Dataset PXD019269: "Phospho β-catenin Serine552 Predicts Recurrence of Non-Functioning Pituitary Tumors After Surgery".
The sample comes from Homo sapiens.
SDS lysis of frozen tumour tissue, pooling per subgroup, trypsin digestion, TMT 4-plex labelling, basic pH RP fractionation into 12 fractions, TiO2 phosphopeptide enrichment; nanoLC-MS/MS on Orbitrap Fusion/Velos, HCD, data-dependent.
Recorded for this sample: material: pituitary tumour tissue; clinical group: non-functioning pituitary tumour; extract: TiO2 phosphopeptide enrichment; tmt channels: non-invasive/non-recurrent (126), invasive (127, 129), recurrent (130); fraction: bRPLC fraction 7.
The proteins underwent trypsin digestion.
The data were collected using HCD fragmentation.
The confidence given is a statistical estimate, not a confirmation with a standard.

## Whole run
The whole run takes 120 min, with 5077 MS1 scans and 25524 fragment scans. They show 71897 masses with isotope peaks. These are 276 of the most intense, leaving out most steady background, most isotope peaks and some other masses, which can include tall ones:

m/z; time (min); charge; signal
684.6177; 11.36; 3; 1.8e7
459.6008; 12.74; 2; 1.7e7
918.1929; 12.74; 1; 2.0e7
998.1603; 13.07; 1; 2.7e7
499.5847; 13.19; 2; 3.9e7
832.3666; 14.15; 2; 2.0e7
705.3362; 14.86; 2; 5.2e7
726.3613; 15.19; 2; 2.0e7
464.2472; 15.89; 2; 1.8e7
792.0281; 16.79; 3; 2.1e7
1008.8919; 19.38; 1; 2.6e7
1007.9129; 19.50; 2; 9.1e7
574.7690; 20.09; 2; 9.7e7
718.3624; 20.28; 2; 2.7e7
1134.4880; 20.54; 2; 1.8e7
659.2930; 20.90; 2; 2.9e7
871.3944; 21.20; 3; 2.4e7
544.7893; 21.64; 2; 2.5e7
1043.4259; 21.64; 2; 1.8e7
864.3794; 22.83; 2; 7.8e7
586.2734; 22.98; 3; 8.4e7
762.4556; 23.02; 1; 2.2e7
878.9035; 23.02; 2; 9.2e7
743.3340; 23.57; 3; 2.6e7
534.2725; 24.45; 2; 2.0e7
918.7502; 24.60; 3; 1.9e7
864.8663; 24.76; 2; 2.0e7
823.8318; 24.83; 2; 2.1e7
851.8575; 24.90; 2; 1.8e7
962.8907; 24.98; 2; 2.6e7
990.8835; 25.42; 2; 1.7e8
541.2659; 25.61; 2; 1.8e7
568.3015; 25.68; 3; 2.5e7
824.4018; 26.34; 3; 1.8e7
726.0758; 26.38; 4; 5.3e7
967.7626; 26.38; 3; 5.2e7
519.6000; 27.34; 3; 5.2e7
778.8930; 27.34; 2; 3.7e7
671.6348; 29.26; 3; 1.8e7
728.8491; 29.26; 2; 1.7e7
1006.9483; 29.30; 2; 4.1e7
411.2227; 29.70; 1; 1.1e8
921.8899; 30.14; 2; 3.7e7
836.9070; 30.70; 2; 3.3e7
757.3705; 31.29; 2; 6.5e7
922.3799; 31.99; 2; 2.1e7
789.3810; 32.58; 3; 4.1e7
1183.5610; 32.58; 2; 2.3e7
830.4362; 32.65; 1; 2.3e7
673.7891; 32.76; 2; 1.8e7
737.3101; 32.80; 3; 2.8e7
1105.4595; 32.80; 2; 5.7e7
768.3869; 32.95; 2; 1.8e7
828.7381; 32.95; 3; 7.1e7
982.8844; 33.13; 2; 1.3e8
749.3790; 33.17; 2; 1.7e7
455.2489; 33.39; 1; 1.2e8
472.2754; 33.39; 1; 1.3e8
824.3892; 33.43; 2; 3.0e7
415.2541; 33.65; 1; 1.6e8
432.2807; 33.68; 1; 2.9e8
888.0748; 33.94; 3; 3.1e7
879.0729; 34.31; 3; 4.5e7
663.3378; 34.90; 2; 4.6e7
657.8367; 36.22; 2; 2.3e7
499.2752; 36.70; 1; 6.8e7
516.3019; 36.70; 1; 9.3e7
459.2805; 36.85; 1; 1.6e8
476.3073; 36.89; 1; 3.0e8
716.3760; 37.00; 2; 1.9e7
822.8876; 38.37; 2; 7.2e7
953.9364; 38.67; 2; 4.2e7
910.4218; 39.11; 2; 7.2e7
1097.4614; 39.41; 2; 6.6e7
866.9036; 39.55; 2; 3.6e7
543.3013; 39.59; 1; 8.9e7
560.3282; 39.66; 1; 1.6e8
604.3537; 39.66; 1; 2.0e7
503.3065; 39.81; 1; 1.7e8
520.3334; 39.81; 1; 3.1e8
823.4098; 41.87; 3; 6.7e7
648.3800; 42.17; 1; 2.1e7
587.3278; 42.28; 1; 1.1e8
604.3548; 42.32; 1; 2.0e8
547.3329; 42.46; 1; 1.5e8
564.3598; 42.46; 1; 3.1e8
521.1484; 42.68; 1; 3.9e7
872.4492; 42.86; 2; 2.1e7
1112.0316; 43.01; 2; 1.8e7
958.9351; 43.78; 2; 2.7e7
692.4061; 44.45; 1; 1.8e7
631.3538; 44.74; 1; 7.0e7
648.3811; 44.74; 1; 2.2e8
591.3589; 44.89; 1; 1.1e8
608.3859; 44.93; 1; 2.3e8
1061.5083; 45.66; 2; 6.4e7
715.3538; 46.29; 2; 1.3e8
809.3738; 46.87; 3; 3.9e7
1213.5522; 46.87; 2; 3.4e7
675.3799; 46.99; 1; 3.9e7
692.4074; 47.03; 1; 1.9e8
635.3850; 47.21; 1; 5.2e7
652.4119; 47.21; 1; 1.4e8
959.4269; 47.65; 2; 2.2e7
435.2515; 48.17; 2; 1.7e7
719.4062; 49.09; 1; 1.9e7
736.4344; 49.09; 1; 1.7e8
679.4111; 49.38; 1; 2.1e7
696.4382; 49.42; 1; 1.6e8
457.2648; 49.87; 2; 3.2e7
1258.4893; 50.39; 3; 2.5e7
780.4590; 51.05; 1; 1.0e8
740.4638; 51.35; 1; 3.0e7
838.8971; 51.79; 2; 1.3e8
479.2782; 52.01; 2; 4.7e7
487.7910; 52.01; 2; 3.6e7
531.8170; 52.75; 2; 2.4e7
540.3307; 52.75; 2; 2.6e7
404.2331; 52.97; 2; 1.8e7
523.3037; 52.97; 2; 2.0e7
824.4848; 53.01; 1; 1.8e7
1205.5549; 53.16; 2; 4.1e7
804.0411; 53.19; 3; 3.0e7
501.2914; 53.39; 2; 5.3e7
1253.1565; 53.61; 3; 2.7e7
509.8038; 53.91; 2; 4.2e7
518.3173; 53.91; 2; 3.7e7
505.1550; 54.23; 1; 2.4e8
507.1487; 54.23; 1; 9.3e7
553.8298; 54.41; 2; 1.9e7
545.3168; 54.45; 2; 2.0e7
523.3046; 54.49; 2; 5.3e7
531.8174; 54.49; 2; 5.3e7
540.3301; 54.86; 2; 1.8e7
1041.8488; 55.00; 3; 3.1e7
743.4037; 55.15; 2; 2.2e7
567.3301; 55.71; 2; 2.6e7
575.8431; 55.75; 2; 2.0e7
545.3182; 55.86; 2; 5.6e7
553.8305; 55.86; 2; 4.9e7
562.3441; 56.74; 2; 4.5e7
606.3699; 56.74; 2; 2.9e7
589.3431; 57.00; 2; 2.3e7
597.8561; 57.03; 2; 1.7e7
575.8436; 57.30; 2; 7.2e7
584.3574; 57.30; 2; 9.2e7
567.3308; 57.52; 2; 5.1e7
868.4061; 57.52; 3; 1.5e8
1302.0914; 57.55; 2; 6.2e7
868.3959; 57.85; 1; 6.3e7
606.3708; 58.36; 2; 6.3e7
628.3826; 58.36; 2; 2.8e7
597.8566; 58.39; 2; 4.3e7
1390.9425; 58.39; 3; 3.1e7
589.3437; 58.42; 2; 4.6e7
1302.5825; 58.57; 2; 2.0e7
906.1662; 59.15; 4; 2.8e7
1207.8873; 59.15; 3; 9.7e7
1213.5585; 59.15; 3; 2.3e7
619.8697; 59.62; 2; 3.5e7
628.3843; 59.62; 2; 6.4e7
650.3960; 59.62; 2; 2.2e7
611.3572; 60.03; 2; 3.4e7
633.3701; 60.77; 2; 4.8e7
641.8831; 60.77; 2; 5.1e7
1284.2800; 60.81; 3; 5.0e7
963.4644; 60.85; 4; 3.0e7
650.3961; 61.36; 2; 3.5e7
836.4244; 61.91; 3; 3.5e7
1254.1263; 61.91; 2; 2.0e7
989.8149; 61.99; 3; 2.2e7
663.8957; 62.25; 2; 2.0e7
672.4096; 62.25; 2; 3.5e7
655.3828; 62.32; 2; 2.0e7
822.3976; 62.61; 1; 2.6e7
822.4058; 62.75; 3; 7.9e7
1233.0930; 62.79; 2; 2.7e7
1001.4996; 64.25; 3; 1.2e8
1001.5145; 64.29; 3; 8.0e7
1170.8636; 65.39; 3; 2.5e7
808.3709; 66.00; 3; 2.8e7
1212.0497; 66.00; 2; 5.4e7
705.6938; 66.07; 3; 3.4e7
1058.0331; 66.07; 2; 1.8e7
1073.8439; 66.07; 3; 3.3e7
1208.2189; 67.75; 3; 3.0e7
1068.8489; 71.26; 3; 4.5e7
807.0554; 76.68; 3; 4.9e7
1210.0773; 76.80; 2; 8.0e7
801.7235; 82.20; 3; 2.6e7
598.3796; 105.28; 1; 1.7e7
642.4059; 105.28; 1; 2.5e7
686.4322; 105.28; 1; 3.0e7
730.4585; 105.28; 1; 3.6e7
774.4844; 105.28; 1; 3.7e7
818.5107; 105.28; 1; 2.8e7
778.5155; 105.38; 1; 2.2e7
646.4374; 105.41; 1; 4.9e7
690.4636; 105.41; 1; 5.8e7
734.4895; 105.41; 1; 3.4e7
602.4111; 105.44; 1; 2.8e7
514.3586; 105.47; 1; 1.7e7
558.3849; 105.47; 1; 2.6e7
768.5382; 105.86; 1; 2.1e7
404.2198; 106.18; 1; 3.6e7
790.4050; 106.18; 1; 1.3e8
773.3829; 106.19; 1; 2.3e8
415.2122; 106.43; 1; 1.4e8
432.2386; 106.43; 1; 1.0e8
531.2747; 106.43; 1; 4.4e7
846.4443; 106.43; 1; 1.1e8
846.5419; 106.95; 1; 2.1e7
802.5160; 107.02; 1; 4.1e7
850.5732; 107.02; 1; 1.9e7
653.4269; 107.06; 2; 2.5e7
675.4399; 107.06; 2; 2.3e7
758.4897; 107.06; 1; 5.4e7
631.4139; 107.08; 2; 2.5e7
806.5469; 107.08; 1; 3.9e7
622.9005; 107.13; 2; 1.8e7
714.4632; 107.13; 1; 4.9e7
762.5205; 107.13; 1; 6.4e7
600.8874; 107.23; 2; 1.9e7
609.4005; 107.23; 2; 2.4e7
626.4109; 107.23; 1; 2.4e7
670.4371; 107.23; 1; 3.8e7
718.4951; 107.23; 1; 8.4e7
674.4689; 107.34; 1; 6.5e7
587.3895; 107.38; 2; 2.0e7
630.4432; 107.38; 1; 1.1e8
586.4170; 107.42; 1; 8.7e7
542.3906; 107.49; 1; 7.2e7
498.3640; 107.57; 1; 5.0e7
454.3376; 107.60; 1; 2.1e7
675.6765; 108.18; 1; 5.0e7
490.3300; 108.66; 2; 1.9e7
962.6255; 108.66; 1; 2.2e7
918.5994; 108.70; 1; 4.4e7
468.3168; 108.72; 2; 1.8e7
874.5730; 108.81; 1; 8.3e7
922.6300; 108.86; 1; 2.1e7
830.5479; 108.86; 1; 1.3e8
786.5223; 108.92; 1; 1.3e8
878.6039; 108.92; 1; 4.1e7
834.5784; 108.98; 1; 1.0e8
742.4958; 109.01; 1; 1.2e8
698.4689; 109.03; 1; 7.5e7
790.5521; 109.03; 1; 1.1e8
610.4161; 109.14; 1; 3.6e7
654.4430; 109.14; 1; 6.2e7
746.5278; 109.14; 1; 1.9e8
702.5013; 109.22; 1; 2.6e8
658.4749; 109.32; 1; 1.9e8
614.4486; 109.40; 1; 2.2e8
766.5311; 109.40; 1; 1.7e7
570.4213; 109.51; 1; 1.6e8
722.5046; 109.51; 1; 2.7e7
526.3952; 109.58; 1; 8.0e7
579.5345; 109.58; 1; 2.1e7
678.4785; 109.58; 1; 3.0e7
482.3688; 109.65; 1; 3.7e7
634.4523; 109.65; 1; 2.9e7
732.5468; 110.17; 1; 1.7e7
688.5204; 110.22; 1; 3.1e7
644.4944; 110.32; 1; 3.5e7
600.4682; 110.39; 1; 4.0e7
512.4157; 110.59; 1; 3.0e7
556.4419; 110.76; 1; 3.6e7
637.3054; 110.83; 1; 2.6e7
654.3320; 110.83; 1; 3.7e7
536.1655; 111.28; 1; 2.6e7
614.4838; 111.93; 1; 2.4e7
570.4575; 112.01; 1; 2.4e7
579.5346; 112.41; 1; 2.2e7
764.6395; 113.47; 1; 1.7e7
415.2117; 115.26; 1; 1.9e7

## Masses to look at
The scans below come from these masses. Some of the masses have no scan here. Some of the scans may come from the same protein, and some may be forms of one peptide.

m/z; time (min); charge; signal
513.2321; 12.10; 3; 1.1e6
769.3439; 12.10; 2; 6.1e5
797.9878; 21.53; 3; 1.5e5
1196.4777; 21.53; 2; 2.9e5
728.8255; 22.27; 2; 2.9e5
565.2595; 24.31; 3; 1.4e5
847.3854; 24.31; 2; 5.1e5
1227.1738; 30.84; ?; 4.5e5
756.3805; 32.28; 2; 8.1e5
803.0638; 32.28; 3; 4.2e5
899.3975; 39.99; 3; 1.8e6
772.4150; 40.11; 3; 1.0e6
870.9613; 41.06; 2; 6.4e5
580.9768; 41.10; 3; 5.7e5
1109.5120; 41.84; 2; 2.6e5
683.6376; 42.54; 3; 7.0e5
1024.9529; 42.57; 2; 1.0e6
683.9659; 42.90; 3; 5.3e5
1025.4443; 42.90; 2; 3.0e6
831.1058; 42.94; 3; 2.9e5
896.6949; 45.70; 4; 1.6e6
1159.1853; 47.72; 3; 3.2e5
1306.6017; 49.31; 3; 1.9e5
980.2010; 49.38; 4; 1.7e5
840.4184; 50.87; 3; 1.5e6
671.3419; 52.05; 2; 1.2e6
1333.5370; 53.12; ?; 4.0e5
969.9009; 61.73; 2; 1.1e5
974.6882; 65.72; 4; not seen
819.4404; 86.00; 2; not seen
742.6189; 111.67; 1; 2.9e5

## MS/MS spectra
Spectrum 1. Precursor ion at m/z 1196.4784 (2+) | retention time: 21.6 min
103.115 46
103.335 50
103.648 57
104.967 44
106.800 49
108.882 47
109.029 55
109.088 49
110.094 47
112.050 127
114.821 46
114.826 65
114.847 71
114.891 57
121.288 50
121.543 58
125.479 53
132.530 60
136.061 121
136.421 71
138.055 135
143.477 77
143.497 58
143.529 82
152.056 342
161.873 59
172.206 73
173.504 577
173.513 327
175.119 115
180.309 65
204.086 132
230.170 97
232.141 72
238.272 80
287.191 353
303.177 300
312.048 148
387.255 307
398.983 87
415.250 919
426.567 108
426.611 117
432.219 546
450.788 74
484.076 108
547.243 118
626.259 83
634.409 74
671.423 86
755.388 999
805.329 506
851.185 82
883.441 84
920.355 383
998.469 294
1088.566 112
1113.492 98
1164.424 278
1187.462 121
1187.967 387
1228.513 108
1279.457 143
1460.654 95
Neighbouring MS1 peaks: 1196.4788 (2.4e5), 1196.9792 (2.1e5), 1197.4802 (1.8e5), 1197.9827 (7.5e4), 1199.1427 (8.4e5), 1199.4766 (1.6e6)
Top hit: (tmt)-GQPQDQDDDEDDEEDEAGR - 99%
Protein: Small conductance calcium-activated potassium channel protein 1 (KCNN1, Q92952)
Fragment ions: y1 175.12, y2 232.14, y3 303.18, y4 432.22, y5 547.24, y7 805.33, y8 920.36, y10 1164.42, y11 1279.46, b1 287.19, b2 415.25, b5 755.39, b6 883.44, b7 998.47, b8 1113.49, b9 1228.51, a2 387.26, precursor-H2O^2 1187.46, precursor-NH3^2 1187.97, whole tag 230.17

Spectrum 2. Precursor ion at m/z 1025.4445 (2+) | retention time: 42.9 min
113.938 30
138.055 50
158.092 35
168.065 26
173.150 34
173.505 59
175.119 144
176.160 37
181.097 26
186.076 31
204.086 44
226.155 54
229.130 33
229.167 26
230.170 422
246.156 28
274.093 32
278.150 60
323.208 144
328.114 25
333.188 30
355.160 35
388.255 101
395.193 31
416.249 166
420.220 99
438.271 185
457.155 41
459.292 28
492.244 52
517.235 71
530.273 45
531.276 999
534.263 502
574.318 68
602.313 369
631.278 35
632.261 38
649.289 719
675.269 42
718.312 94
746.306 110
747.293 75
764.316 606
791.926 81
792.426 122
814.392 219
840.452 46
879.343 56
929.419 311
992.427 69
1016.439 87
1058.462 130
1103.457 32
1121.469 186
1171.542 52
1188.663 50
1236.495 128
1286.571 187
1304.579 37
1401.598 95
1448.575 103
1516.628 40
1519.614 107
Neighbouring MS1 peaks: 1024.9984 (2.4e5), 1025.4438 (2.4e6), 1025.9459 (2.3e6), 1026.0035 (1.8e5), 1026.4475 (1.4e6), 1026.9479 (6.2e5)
Top hit: (tmt)-WDAPDDELDN(deam)DNSSAR - 99%
Protein: Spectrin beta chain, erythrocytic (SPTB, P11277)
Fragment ions: y1 175.12, y2 246.16, y3 333.19, y4 420.22, y5 534.26, y6 649.29, y7 764.32, y8 879.34, y9 992.43, y10 1121.47, y11 1236.50, y13 1448.58, y14 1519.61, b1 416.25, b2 531.28, b3 602.31, b5 814.39, b6 929.42, b7 1058.46, b8 1171.54, b9 1286.57, b10 1401.60, b11 1516.63, y1-NH3 158.09, y2-NH3 229.13, y5-NH3 517.24, y6-H2O 631.28, y6-NH3 632.26, y7-H2O 746.31, y7-NH3 747.29, y10-H2O 1103.46, a1 388.26, a3 574.32, precursor-H2O^2 1016.44, PDD internal 328.11, PDDE internal 457.16, whole tag 230.17

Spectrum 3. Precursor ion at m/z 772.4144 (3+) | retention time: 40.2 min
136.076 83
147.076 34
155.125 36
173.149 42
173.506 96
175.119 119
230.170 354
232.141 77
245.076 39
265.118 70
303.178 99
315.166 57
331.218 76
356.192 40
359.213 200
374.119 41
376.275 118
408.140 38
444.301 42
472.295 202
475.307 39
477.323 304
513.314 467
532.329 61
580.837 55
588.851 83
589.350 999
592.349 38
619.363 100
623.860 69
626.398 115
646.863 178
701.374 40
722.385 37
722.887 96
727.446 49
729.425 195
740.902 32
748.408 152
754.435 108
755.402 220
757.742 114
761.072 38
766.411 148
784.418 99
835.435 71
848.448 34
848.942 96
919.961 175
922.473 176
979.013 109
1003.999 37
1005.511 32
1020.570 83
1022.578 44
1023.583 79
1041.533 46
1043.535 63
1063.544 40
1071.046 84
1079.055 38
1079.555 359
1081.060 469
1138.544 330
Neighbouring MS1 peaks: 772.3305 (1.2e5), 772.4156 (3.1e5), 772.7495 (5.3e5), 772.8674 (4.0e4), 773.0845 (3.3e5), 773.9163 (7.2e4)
Top hit: (tmt)-ELFESSTN(deam)NNK(tmt)DTK(tmt) - 95%
Protein: Unconventional myosin-VI (MYO6, Q9UM54)
Fragment ions: y1 376.28, y2 477.32, y3 592.35, y4^2 475.31, y5^2 532.33, y6^2 589.35, y7^2 646.86, y9^2 740.90, y10^2 784.42, y11^2 848.94, y13^2 979.01, b1 359.21, b2 472.30, b3 619.36, b4 748.41, b5 835.44, b6 922.47, b8 1138.54, b12^2 919.96, y6-NH3^2 580.84, b7-H2O 1005.51, a1 331.22, a2 444.30, precursor-H2O^3 766.41, N(deam)NNK(tmt) internal 701.37, whole tag 230.17

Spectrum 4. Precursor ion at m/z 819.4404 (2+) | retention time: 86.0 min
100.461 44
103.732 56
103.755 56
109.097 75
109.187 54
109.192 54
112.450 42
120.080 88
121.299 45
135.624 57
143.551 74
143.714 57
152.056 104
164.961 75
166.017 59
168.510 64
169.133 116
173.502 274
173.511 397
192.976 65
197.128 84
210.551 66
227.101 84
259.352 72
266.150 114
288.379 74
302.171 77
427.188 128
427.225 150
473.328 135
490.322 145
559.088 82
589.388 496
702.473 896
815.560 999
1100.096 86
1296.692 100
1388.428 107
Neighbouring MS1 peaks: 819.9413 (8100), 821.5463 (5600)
Top hit: (tmt)-LFVLLPEQS(ph)PVS - 65%
Protein: Ubiquitin carboxyl-terminal hydrolase 47 (USP47, Q96K76), if the peptide is right
Fragment ions: y3 302.17, b2 490.32, b3 589.39, b4 702.47, b5 815.56, PV-CO internal 169.13, PV internal 197.13, PE internal 227.10, immonium F 120.08

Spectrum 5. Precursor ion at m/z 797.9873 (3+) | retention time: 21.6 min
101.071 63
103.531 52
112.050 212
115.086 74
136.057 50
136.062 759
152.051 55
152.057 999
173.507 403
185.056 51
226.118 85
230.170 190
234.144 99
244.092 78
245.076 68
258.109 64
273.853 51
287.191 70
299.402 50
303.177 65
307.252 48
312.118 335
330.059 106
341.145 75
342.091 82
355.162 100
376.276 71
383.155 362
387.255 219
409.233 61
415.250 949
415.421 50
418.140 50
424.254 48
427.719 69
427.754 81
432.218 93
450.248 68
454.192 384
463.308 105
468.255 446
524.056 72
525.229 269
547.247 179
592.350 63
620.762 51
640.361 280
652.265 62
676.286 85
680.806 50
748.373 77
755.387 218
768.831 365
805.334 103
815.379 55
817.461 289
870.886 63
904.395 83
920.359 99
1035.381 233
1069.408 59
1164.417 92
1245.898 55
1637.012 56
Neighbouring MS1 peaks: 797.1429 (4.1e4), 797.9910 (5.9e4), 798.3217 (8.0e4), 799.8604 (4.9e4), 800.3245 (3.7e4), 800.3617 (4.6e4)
The same neutral mass as scan 1, in a different charge state and at about the same time. The peaks in common include that scan's b2, b5, y3, y4, y5, y7, y8 and y10.
Top hit: (tmt)-GQPQDQDDDEDDEEDEAGR - 99%
Protein: Small conductance calcium-activated potassium channel protein 1 (KCNN1, Q92952)
Fragment ions: y3 303.18, y4 432.22, y5 547.25, y6 676.29, y7 805.33, y8 920.36, y9 1035.38, y10 1164.42, b1 287.19, b2 415.25, b4 640.36, b5 755.39, a2 387.26, EAG internal 258.11, PQD internal 341.15, immonium Q 101.07, whole tag 230.17

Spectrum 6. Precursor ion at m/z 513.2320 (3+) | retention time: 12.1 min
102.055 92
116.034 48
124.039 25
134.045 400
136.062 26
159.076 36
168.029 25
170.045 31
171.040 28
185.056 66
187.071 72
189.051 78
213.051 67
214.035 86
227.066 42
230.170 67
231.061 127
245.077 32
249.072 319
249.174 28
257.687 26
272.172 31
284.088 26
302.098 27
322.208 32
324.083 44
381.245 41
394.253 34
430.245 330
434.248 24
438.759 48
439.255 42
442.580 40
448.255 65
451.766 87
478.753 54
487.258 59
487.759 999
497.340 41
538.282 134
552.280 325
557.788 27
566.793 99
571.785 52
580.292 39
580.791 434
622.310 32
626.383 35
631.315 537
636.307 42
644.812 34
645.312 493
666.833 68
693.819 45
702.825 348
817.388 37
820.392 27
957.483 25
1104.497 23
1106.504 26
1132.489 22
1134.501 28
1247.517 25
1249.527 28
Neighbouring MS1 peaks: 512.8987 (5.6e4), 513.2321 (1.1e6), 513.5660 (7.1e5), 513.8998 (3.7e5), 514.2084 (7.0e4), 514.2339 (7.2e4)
Top hit: (tmt)-KRETDDEGEDD - 95%
Protein: Acidic leucine-rich nuclear phosphoprotein 32 family member B (ANP32B, Q92688)
Fragment ions: y1 134.05, y2 249.07, b2^2 257.69, b3^2 322.21, b5^2 430.25, b6^2 487.76, b7^2 552.28, b8^2 580.79, b9^2 645.31, b10^2 702.83, y1-H2O 116.03, y2-H2O 231.06, b2-NH3 497.34, b2-NH3^2 249.17, b3-NH3 626.38, b6-NH3 957.48, b6-H2O^2 478.75, b8-H2O^2 571.79, b9-H2O^2 636.31, b10-H2O^2 693.82, EG-CO internal 159.08, EG internal 187.07, DE-H2O internal 227.07, DE internal 245.08, DEG-H2O internal 284.09, DEG internal 302.10, immonium E 102.06, whole tag 230.17

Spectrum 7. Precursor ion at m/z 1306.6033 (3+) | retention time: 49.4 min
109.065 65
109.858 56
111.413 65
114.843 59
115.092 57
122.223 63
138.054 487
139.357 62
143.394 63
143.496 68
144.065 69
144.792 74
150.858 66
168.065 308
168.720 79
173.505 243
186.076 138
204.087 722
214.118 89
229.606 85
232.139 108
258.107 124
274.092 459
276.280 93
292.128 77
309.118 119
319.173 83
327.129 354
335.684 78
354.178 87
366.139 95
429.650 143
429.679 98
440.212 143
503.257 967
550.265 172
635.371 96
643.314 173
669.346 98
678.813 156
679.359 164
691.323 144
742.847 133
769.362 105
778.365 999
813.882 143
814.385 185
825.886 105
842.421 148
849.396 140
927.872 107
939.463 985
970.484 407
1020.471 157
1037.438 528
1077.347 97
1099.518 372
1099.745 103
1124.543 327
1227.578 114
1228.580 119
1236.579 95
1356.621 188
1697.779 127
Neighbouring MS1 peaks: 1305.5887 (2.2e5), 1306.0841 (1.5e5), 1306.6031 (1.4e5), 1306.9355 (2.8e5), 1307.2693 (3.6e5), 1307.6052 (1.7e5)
Top hit: (tmt)-ASQYYQEQEQAAAAAAAASTQAQQGQPAQAS(ph)PSSGR - 90%
Protein: Ubiquitin carboxyl-terminal hydrolase MINDY-2 (MINDY2, Q8NBR6)
Fragment ions: y2 232.14, y3 319.17, y5 503.26, y10 1037.44, b4 679.36, b5 842.42, b6 970.48, b7 1099.52, b8 1227.58, b9 1356.62, b13 1697.78, y7-H3PO4 643.31, y10-H3PO4 939.46, y12-H3PO4 1124.54, AAA internal 214.12, GQPA internal 354.18, b8 isotope 1228.58

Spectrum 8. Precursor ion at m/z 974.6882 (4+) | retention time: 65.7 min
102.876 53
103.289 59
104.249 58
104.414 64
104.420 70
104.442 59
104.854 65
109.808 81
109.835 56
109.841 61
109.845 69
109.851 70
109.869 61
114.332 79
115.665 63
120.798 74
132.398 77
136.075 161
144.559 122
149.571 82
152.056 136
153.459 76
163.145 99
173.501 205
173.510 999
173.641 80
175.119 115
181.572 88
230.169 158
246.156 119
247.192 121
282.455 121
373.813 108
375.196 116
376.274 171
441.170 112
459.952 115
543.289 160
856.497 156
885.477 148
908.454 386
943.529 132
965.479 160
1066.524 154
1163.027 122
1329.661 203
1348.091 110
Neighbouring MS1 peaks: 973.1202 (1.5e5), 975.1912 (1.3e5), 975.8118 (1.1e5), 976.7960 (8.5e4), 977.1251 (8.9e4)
Top hit: (tmt)-TPDLSLSADEAGLS(ph)DTEC(cam)ADPFEVTGPGGPGPAEAR - 60% / (tmt)-TPDLSLSADEAGLSDT(ph)EC(cam)ADPFEVTGPGGPGPAEAR - 25%
The fragments leave the site open.
Protein: Formin-2 (FMN2, Q9NZ56)
Fragment ions for the first candidate: y1 175.12, y2 246.16, y3 375.20, y10 908.45, y11 965.48, y12 1066.52, b3 543.29, b6 856.50, b7 943.53, b11 1329.66, whole tag 230.17

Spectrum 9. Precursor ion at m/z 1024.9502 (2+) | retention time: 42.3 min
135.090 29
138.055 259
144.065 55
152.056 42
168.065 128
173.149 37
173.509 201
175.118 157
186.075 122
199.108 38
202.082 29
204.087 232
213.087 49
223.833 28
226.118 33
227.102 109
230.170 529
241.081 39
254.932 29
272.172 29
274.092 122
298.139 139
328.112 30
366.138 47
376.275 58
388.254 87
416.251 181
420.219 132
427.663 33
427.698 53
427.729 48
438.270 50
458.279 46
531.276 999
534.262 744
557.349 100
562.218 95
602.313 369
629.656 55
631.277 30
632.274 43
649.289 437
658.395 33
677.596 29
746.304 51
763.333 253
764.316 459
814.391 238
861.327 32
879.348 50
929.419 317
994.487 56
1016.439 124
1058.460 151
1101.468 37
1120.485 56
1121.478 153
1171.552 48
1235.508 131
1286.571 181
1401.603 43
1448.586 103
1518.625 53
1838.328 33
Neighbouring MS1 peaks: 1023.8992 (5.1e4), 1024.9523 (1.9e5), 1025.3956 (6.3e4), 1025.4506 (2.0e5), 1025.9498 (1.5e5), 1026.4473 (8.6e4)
Against scan 2, this peptide measures about 0.99 Da lighter. The peaks in common include that scan's b6, b7, b8, b9, y1, y4, y5 and y6. Shifted by that mass: that scan's y7 to 763.33, y10 to 1120.49, y11 to 1235.51, y14 to 1518.63.
Top hit: (tmt)-WDAPDDELDNDNSSAR - 99%
Protein: Spectrin beta chain, erythrocytic (SPTB, P11277)
Fragment ions: y1 175.12, y4 420.22, y5 534.26, y6 649.29, y7 763.33, y10 1120.49, y11 1235.51, y14 1518.63, b1 416.25, b2 531.28, b3 602.31, b5 814.39, b6 929.42, b7 1058.46, b8 1171.55, b9 1286.57, y6-H2O 631.28, y7-NH3 746.30, y8-NH3 861.33, a1 388.25, precursor-NH3^2 1016.44, NS internal 202.08, PD internal 213.09, PDD internal 328.11, whole tag 230.17

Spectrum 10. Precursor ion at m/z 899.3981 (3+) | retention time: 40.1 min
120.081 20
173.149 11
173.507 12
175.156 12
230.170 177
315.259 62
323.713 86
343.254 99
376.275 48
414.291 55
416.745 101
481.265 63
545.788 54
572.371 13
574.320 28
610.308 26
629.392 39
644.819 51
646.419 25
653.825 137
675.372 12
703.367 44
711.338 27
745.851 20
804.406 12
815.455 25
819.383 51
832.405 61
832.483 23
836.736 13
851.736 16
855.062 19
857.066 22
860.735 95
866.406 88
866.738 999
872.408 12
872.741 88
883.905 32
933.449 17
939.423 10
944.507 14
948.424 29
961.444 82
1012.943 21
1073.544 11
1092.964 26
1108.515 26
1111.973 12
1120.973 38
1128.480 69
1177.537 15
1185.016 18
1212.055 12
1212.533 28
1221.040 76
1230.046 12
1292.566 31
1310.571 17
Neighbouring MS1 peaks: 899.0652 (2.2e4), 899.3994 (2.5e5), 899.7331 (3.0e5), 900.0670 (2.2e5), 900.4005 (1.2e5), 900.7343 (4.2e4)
Top hit: (tmt)-IAC(cam)EEEFS(ph)DSEEEGEGGRK(tmt) - 80% / (tmt)-IAC(cam)EEEFSDS(ph)EEEGEGGRK(tmt) - 20%
The fragments leave the site open.
Protein: Histone deacetylase 1 (HDAC1, Q13547)
Fragment ions for the first candidate: y1 376.28, y4 646.42, y4^2 323.71, y6 832.48, y6^2 416.75, y7^2 481.27, y8^2 545.79, y9^2 610.31, y10^2 653.83, y11^2 711.34, b1 343.25, b2 414.29, b3 574.32, b4 703.37, b5 832.41, b6 961.44, b7 1108.52, y3-NH3 572.37, y4-NH3 629.39, y6-NH3 815.46, y7-NH3 944.51, y8-NH3 1073.54, y10-H2O^2 644.82, y12-H3PO4^2 745.85, y13-H3PO4^2 819.38, y14-H3PO4^2 883.91, y15-H3PO4^2 948.42, y16-H3PO4^2 1012.94, y17-H3PO4^2 1092.96, y18-H3PO4^2 1128.48, b8-H3PO4 1177.54, b9-H3PO4 1292.57, b18-H3PO4^2 1111.97, a1 315.26, a4 675.37, a5 804.41, a6 933.45, precursor-H3PO4^3 866.74, immonium F 120.08, whole tag 230.17

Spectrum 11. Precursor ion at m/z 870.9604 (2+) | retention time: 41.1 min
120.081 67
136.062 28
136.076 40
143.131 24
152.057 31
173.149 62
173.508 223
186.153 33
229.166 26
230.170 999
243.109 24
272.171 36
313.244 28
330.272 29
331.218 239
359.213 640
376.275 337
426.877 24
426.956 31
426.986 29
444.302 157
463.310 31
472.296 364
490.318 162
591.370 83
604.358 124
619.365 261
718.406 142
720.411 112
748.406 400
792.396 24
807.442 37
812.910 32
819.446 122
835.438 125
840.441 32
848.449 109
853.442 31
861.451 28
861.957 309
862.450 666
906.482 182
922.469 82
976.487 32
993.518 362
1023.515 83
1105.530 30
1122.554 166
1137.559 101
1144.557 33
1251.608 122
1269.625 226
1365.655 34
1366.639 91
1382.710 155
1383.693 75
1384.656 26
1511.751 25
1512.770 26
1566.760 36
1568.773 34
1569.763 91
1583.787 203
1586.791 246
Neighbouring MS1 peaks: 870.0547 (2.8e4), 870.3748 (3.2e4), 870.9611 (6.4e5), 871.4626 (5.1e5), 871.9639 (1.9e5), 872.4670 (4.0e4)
Relative to scan 3, the neutral mass is about 574.32 Da lighter. Shared peaks include scan 3's b1, b2, b3, b4, b5, b6 and y1.
Top hit: (tmt)-ELFESSTNNNK(tmt) - 99%
Protein: Unconventional myosin-VI (MYO6, Q9UM54)
Fragment ions: y1 376.28, y2 490.32, y3 604.36, y4 718.41, y5 819.45, y6 906.48, y7 993.52, y8 1122.55, y9 1269.63, y10 1382.71, b1 359.21, b2 472.30, b3 619.37, b4 748.41, b5 835.44, b6 922.47, b7 1023.52, b8 1137.56, b9 1251.61, b10 1365.66, y7-NH3 976.49, y8-NH3 1105.53, a1 331.22, a2 444.30, a3 591.37, a4 720.41, a5 807.44, precursor-H2O^2 861.96, precursor-NH3^2 862.45, immonium F 120.08, whole tag 230.17

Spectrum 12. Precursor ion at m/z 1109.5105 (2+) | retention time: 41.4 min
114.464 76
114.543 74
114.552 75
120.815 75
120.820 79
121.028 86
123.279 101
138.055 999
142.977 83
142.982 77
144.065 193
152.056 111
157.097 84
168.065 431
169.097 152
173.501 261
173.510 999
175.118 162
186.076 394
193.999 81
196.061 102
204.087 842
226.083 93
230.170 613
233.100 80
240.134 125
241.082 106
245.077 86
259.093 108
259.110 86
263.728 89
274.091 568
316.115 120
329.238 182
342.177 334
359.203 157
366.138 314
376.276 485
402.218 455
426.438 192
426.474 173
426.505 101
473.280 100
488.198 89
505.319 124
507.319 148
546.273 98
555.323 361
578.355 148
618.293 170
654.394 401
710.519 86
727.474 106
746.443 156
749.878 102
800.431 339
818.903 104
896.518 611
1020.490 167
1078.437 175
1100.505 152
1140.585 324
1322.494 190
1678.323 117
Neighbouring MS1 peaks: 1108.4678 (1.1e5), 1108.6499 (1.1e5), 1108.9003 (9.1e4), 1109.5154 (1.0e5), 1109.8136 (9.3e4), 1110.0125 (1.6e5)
Top hit: (tmt)-GDSESEEDEDLEVPVPSR - 90%
Protein: cAMP-dependent protein kinase type II-alpha regulatory subunit (PRKAR2A, P13861)
Fragment ions: y1 175.12, y3 359.20, y5 555.32, y6 654.39, y8 896.52, y10 1140.59, b2 402.22, b4 618.29, b8 1078.44, b10 1322.49, y3-NH3 342.18, precursor-H2O^2 1100.51, whole tag 230.17

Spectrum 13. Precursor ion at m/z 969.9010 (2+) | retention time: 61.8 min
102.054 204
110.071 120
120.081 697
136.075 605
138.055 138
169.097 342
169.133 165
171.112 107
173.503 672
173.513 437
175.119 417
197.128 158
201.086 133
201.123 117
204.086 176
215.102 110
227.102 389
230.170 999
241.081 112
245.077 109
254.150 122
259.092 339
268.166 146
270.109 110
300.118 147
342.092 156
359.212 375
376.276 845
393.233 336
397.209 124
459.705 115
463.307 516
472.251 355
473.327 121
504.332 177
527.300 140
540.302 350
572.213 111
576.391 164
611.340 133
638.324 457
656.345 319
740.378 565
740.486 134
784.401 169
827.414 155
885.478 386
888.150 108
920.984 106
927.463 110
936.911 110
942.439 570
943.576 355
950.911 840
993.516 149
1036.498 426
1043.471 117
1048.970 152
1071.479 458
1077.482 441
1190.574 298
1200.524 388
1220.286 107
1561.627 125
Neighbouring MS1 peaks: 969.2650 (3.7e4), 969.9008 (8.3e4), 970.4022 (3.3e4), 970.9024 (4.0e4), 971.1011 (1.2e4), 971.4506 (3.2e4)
Top hit: (tmt)-YFAESDEEEDDVDF - 99%
Protein: DNA topoisomerase 2-beta (TOP2B, Q02880)
Fragment ions: b1 393.23, b2 540.30, b3 611.34, b4 740.38, b5 827.41, b6 942.44, b7 1071.48, b8 1200.52, immonium E 102.05, immonium F 120.08, immonium Y 136.08, whole tag 230.17

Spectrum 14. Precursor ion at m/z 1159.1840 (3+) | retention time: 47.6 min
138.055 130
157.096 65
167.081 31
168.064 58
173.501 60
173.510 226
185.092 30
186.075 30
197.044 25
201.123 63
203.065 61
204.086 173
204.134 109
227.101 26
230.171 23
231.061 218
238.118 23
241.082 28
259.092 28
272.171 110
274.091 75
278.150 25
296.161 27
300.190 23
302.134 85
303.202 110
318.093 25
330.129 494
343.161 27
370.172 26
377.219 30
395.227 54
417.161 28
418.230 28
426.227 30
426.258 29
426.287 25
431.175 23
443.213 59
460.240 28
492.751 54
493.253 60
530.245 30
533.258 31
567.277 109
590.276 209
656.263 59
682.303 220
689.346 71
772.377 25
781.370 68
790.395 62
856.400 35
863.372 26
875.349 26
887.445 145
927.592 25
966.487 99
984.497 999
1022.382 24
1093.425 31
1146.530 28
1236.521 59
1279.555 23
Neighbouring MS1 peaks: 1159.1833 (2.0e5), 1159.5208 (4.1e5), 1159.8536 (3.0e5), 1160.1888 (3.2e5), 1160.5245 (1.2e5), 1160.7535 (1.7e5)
Top hit: no peptide assigned

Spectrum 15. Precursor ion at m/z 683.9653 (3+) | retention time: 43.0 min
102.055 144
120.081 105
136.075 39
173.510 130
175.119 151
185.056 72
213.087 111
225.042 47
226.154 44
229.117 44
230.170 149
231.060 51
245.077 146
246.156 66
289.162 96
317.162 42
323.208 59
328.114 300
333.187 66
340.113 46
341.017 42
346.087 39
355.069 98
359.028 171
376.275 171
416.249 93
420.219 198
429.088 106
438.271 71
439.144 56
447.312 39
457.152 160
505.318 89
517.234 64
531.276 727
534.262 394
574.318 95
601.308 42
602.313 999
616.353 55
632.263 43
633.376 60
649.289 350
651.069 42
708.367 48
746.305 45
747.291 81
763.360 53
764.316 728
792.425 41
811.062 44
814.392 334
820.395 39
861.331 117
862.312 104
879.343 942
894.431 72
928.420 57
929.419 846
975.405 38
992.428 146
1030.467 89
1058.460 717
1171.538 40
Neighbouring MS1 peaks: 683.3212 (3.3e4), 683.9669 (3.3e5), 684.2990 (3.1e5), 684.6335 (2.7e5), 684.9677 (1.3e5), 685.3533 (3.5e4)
Same neutral mass as scan 2, at another charge and at about the same time. Recurring here: that scan's y2, y3, y4, y5, y6, y7, y8 and y9.
Top hit: (tmt)-WDAPDDELDN(deam)DNSSAR - 99%
Protein: Spectrin beta chain, erythrocytic (SPTB, P11277)
Fragment ions: y1 175.12, y2 246.16, y3 333.19, y4 420.22, y5 534.26, y6 649.29, y7 764.32, y8 879.34, y9 992.43, b1 416.25, b2 531.28, b3 602.31, b5 814.39, b6 929.42, b7 1058.46, b8 1171.54, y5-NH3 517.23, y6-NH3 632.26, y7-H2O 746.31, y7-NH3 747.29, y8-H2O 861.33, y8-NH3 862.31, y9-NH3 975.41, a3 574.32, a7 1030.47, PD internal 213.09, LD internal 229.12, DD internal 231.06, DE internal 245.08, PDD internal 328.11, DN(deam)D internal 346.09, immonium E 102.06, whole tag 230.17

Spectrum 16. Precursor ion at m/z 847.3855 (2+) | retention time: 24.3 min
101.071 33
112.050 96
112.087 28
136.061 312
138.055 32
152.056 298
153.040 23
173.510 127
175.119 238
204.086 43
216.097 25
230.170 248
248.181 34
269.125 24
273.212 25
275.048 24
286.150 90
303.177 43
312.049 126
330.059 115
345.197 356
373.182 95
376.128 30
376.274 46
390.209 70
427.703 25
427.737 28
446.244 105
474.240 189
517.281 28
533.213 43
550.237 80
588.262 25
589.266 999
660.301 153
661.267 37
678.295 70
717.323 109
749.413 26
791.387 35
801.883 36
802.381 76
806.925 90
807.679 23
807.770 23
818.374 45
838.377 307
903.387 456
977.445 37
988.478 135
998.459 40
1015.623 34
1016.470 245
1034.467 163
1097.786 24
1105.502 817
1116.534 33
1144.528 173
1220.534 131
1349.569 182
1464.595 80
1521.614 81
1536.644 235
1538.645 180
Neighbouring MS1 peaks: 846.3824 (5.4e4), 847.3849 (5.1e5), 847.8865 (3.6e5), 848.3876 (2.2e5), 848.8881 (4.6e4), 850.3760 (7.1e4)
Top hit: (tmt)-DEDAGEGIQC(cam)SQR - 99%
Protein: Endosomal/lysosomal proton channel TMEM175 (TMEM175, Q9BSA9)
Fragment ions: y1 175.12, y2 303.18, y3 390.21, y4 550.24, y5 678.30, y6 791.39, y8 977.45, y9 1034.47, y10 1105.50, y11 1220.53, y12 1349.57, b1 345.20, b2 474.24, b3 589.27, b4 660.30, b5 717.32, b7 903.39, b8 1016.47, b9 1144.53, y2-NH3 286.15, y3-NH3 373.18, y4-NH3 533.21, y5-NH3 661.27, b8-H2O 998.46, a2 446.24, a8 988.48, a9 1116.53, precursor-H2O^2 838.38, SQ internal 216.10, QC(cam)S internal 376.13, immonium Q 101.07, immonium R-NH3 112.09, whole tag 230.17

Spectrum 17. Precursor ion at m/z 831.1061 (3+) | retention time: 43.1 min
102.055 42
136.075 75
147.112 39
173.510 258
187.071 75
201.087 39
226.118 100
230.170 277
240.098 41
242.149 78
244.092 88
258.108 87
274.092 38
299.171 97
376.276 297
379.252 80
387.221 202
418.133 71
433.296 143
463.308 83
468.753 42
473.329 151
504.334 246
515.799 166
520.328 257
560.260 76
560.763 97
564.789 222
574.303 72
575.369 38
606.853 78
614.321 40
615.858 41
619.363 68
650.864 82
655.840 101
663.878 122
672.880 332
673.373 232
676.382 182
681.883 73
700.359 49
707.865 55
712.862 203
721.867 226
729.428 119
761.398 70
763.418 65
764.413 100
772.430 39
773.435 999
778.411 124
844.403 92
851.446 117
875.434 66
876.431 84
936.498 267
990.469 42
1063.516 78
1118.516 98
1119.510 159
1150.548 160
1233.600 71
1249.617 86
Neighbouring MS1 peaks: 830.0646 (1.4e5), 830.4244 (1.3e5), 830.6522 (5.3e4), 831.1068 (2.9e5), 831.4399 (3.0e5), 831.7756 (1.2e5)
Top hit: (tmt)-K(tmt)TS(ph)ASDVTNIYPGDAGK(tmt) - 75% / (tmt)-K(tmt)T(ph)SASDVTNIYPGDAGK(tmt) - 15% / (tmt)-K(tmt)TSAS(ph)DVTNIYPGDAGK(tmt) - 10%
The fragments leave the site open.
Protein: Rab3 GTPase-activating protein catalytic subunit (RAB3GAP1, Q15042)
Fragment ions for the first candidate: y1 376.28, y2 433.30, y3 504.33, y4 619.36, y5 676.38, y6 773.44, y6^2 387.22, y7 936.50, y7^2 468.75, b6^2 564.79, b7^2 614.32, b9^2 721.87, b10^2 778.41, y11-H2O^2 673.37, b3-H3PO4^2 379.25, b6-H3PO4^2 515.80, b8-H3PO4^2 615.86, b8-H2O^2 655.84, b9-H3PO4^2 672.88, b9-H2O^2 712.86, b10-H3PO4^2 729.43, DA internal 187.07, GDA internal 244.09, immonium Y 136.08, whole tag 230.17

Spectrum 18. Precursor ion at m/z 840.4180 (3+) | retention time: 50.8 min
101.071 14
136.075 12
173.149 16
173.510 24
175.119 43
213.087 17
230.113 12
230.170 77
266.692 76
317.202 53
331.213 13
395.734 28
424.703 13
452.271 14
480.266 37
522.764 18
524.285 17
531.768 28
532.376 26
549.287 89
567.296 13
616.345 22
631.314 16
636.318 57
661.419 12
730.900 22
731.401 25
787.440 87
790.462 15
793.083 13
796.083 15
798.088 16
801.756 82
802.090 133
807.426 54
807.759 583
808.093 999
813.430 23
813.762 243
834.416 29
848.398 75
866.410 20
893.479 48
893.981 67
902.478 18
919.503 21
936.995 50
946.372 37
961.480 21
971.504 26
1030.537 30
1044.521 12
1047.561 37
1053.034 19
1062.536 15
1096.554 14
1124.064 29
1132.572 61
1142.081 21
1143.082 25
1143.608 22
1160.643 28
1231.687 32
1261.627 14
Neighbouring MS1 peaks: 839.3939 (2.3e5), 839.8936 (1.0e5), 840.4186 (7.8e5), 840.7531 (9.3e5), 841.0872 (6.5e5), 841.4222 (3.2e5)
Top hit: (tmt)-SYSS(ph)PDITQAIQEEEK(tmt)R - 75% / (tmt)-SYS(ph)SPDITQAIQEEEK(tmt)R - 20%
The fragments leave the site open.
Protein: Ubiquitin carboxyl-terminal hydrolase 8 (USP8, P40818)
Fragment ions for the first candidate: y1 175.12, y2 532.38, y2^2 266.69, y3 661.42, y3^2 331.21, y4 790.46, y4^2 395.73, y5 919.50, y6 1047.56, y6^2 524.29, y7 1160.64, y8 1231.69, y8^2 616.35, y10^2 730.90, y11^2 787.44, y13^2 893.48, b1 317.20, b2 480.27, b3 567.30, b6 946.37, y5-NH3 902.48, y6-NH3 1030.54, y15-H3PO4^2 971.50, y16-H3PO4^2 1053.03, b3-H2O 549.29, b4-H3PO4 636.32, b6-H3PO4 848.40, b7-H3PO4 961.48, b8-H3PO4 1062.54, b10-H3PO4 1261.63, a2 452.27, precursor-H3PO4^3 807.76, precursor-H2O^3 834.42, PD internal 213.09, TQ internal 230.11, immonium Q 101.07, immonium Y 136.08, whole tag 230.17, y10^2 isotope 731.40, precursor-H3PO4^3 isotope 808.09, y13^2 isotope 893.98

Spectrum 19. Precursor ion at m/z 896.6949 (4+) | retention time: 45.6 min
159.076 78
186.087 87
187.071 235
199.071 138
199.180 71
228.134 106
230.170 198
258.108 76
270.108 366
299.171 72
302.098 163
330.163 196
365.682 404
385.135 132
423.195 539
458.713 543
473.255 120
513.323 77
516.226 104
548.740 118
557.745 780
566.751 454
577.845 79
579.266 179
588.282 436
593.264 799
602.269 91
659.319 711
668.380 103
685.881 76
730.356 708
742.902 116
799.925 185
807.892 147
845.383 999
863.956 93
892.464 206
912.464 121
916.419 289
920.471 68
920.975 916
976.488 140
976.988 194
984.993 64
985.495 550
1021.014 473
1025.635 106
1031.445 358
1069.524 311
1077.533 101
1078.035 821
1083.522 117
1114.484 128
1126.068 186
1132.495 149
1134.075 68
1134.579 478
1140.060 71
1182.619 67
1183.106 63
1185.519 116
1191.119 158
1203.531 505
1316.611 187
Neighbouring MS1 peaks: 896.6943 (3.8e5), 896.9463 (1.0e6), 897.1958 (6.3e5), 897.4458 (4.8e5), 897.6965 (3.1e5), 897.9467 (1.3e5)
Top hit: unassigned

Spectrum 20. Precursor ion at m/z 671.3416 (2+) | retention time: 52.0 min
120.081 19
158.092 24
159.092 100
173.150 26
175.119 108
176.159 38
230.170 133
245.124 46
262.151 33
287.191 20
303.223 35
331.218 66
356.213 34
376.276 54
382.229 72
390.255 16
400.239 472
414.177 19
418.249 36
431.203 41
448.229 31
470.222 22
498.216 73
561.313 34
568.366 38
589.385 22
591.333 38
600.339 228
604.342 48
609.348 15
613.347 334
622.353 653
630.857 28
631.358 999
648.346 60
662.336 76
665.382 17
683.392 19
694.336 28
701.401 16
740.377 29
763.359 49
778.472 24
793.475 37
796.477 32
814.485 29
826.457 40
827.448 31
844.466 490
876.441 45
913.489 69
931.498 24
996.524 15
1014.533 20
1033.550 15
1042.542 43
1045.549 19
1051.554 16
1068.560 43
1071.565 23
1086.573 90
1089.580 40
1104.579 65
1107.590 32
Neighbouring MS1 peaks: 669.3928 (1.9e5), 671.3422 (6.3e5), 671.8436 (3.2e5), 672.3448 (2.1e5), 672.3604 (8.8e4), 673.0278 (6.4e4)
Top hit: (tmt)-TS(ph)PVSLWSR - 99%
Protein: Spectrin beta chain, erythrocytic (SPTB, P11277)
Fragment ions: y1 175.12, y2 262.15, y3 448.23, y4 561.31, y5 648.35, y7 844.47, b1 331.22, b2 498.22, b4 694.34, y1-NH3 158.09, y2-NH3 245.12, y3-NH3 431.20, y7-H2O 826.46, y7-NH3 827.45, y8-H3PO4 913.49, b2-H3PO4 400.24, b5-H3PO4 683.39, b5-H2O 763.36, b6-H3PO4 796.48, b6-H2O 876.44, a1 303.22, a2 470.22, precursor-H3PO4^2 622.35, precursor-H2O^2 662.34, immonium W 159.09, whole tag 230.17

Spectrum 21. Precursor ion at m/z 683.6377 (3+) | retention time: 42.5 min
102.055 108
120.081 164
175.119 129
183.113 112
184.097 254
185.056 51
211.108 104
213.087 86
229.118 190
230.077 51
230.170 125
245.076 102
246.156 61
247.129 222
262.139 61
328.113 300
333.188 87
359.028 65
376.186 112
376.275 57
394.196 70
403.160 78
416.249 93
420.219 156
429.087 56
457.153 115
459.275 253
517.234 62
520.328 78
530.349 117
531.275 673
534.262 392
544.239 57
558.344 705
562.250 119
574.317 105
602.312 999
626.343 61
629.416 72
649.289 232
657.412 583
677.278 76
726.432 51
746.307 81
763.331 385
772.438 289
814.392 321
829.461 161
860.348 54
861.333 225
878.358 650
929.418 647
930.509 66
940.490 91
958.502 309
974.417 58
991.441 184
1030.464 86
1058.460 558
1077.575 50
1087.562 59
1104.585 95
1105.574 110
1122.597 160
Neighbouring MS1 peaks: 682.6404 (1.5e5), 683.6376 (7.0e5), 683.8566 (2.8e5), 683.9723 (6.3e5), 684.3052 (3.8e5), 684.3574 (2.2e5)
The same neutral mass as scan 9, in a different charge state and at about the same time. The peaks in common include that scan's b5, b6, b7, y1, y4, y5, y6 and y7.
Top hit: (tmt)-WDAPDDELDNDNSSAR - 99%
Protein: Spectrin beta chain, erythrocytic (SPTB, P11277)
Fragment ions: y1 175.12, y2 246.16, y3 333.19, y4 420.22, y5 534.26, y6 649.29, y7 763.33, y8 878.36, y9 991.44, b1 416.25, b2 531.28, b3 602.31, b5 814.39, b6 929.42, b7 1058.46, y5-NH3 517.23, y7-NH3 746.31, y8-H2O 860.35, y8-NH3 861.33, y9-NH3 974.42, a3 574.32, a7 1030.46, PD internal 213.09, LD internal 229.12, DN internal 230.08, DE internal 245.08, PDD internal 328.11, PDDE internal 457.15, immonium E 102.06, whole tag 230.17

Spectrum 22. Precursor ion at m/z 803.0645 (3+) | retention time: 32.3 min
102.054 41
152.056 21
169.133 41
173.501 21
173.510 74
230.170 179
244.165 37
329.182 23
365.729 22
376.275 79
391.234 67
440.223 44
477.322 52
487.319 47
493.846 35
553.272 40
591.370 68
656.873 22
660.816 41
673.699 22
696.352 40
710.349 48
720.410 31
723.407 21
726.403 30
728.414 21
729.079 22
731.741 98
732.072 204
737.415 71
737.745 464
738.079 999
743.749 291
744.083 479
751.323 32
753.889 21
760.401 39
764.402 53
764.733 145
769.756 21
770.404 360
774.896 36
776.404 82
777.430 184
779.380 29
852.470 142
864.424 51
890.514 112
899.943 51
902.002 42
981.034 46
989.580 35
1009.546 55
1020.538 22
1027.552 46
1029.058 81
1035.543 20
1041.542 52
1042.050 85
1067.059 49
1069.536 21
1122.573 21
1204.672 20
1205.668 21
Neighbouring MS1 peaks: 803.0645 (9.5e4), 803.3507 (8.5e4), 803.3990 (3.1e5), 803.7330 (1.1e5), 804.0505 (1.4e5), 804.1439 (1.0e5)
Top hit: (tmt)-TRS(ph)RS(ph)PESQVIGENTK(tmt) - 85% / (tmt)-T(ph)RSRS(ph)PESQVIGENTK(tmt) - 10%
The fragments leave the site open.
Protein: Isoform 2 of Zinc finger Ran-binding domain-containing protein 2 (ZRANB2, O95218-2)
Fragment ions for the first candidate: y1 376.28, y2 477.32, y3 591.37, y4 720.41, y5 777.43, y6 890.51, y7 989.58, y9 1204.67, b2 487.32, b2^2 244.17, y5-NH3 760.40, b5-H3PO4^2 440.22, b7-H3PO4^2 553.27, b9-H3PO4^2 660.82, b10-H3PO4^2 710.35, precursor-H3PO4^3 770.40, immonium E 102.05, whole tag 230.17, y9 isotope 1205.67

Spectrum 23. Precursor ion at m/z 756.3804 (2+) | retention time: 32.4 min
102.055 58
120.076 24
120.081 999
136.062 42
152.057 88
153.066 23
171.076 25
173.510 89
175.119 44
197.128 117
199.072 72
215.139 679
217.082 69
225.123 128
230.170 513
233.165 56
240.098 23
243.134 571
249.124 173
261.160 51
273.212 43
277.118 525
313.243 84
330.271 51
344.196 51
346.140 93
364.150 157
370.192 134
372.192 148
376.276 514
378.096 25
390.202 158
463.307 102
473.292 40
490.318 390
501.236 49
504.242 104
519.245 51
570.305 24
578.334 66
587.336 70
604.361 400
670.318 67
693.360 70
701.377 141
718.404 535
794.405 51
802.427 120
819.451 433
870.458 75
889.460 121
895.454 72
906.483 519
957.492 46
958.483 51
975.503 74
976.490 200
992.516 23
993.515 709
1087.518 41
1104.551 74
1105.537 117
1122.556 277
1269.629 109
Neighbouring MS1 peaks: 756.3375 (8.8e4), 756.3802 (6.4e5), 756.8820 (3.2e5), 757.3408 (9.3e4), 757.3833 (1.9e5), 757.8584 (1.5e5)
Compared with scan 11, this peptide measures about 229.16 Da lighter. Shared peaks include scan 11's y2, y3, y4, y5, y6, y7, y8 and y9. Shifted by that mass: that scan's b2 to 243.13, b3 to 390.20, b4 to 519.25.
Top hit: ELFESSTNNNK(tmt) - 99%
Protein: Unconventional myosin-VI (MYO6, Q9UM54)
Fragment ions: y1 376.28, y2 490.32, y3 604.36, y4 718.40, y5 819.45, y6 906.48, y7 993.52, y8 1122.56, y9 1269.63, b2 243.13, b3 390.20, b4 519.25, y2-NH3 473.29, y3-NH3 587.34, y4-NH3 701.38, y5-NH3 802.43, y6-NH3 889.46, y7-H2O 975.50, y7-NH3 976.49, y8-H2O 1104.55, y8-NH3 1105.54, b2-H2O 225.12, b3-H2O 372.19, b4-H2O 501.24, a1 102.06, a2 215.14, ES-H2O internal 199.07, ES internal 217.08, LF-CO internal 233.17, FE-CO internal 249.12, LF internal 261.16, FE internal 277.12, FES-H2O internal 346.14, FES internal 364.15, immonium F 120.08, whole tag 230.17

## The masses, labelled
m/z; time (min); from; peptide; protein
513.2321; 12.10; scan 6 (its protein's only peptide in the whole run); (tmt)-KRETDDEGEDD; ANP32B (rests on one peptide)
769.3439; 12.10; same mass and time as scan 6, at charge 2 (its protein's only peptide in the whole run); (tmt)-KRETDDEGEDD; ANP32B (rests on one peptide)
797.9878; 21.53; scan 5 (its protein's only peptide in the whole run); (tmt)-GQPQDQDDDEDDEEDEAGR; KCNN1 (rests on one peptide)
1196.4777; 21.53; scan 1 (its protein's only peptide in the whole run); (tmt)-GQPQDQDDDEDDEEDEAGR; KCNN1 (rests on one peptide)
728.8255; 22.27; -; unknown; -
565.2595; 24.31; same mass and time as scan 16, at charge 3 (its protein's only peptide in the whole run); (tmt)-DEDAGEGIQC(cam)SQR; TMEM175 (rests on one peptide)
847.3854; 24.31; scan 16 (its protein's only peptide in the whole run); (tmt)-DEDAGEGIQC(cam)SQR; TMEM175 (rests on one peptide)
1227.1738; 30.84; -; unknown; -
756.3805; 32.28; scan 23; ELFESSTNNNK(tmt); MYO6
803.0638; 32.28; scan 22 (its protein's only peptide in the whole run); (tmt)-TRS(ph)RS(ph)PESQVIGENTK(tmt) (site uncertain); ZRANB2 (rests on one peptide)
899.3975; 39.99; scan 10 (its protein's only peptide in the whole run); (tmt)-IAC(cam)EEEFS(ph)DSEEEGEGGRK(tmt) (site uncertain); HDAC1 (rests on one peptide)
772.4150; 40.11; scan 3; (tmt)-ELFESSTN(deam)NNK(tmt)DTK(tmt); MYO6
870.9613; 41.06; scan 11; (tmt)-ELFESSTNNNK(tmt); MYO6
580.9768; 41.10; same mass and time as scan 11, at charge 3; (tmt)-ELFESSTNNNK(tmt); MYO6
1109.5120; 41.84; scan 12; (tmt)-GDSESEEDEDLEVPVPSR; PRKAR2A
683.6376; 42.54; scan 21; (tmt)-WDAPDDELDNDNSSAR; SPTB
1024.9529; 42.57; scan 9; (tmt)-WDAPDDELDNDNSSAR; SPTB
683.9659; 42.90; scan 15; (tmt)-WDAPDDELDN(deam)DNSSAR; SPTB
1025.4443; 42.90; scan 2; (tmt)-WDAPDDELDN(deam)DNSSAR; SPTB
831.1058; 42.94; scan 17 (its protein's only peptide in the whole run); (tmt)-K(tmt)TS(ph)ASDVTNIYPGDAGK(tmt) (site uncertain); RAB3GAP1 (rests on one peptide)
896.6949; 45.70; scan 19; unknown; -
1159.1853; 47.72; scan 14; unknown; -
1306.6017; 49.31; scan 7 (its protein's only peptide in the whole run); (tmt)-ASQYYQEQEQAAAAAAAASTQAQQGQPAQAS(ph)PSSGR; MINDY2 (rests on one peptide)
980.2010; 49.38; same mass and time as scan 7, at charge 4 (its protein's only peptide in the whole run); (tmt)-ASQYYQEQEQAAAAAAAASTQAQQGQPAQAS(ph)PSSGR; MINDY2 (rests on one peptide)
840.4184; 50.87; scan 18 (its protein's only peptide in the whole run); (tmt)-SYSS(ph)PDITQAIQEEEK(tmt)R (site uncertain); USP8 (rests on one peptide)
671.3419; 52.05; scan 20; (tmt)-TS(ph)PVSLWSR; SPTB
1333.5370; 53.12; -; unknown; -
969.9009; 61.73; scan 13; (tmt)-YFAESDEEEDDVDF; TOP2B
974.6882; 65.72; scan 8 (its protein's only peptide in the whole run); (tmt)-TPDLSLSADEAGLS(ph)DTEC(cam)ADPFEVTGPGGPGPAEAR (site uncertain); FMN2 (rests on one peptide)
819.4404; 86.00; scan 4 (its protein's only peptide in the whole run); (tmt)-LFVLLPEQS(ph)PVS (uncertain); USP47, if the peptide is right (rests on one peptide)
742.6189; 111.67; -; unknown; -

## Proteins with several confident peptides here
- Scans 2, 9, 15, 20 and 21: 2 peptides of Spectrin beta chain, erythrocytic (SPTB, P11277). These scans cover residues 23-38 and 2113-2121 of its 2137 residues.
- Scans 3, 11 and 23: 2 peptides of Unconventional myosin-VI (MYO6, Q9UM54). These scans cover residues 619-632 of its 1294 residues.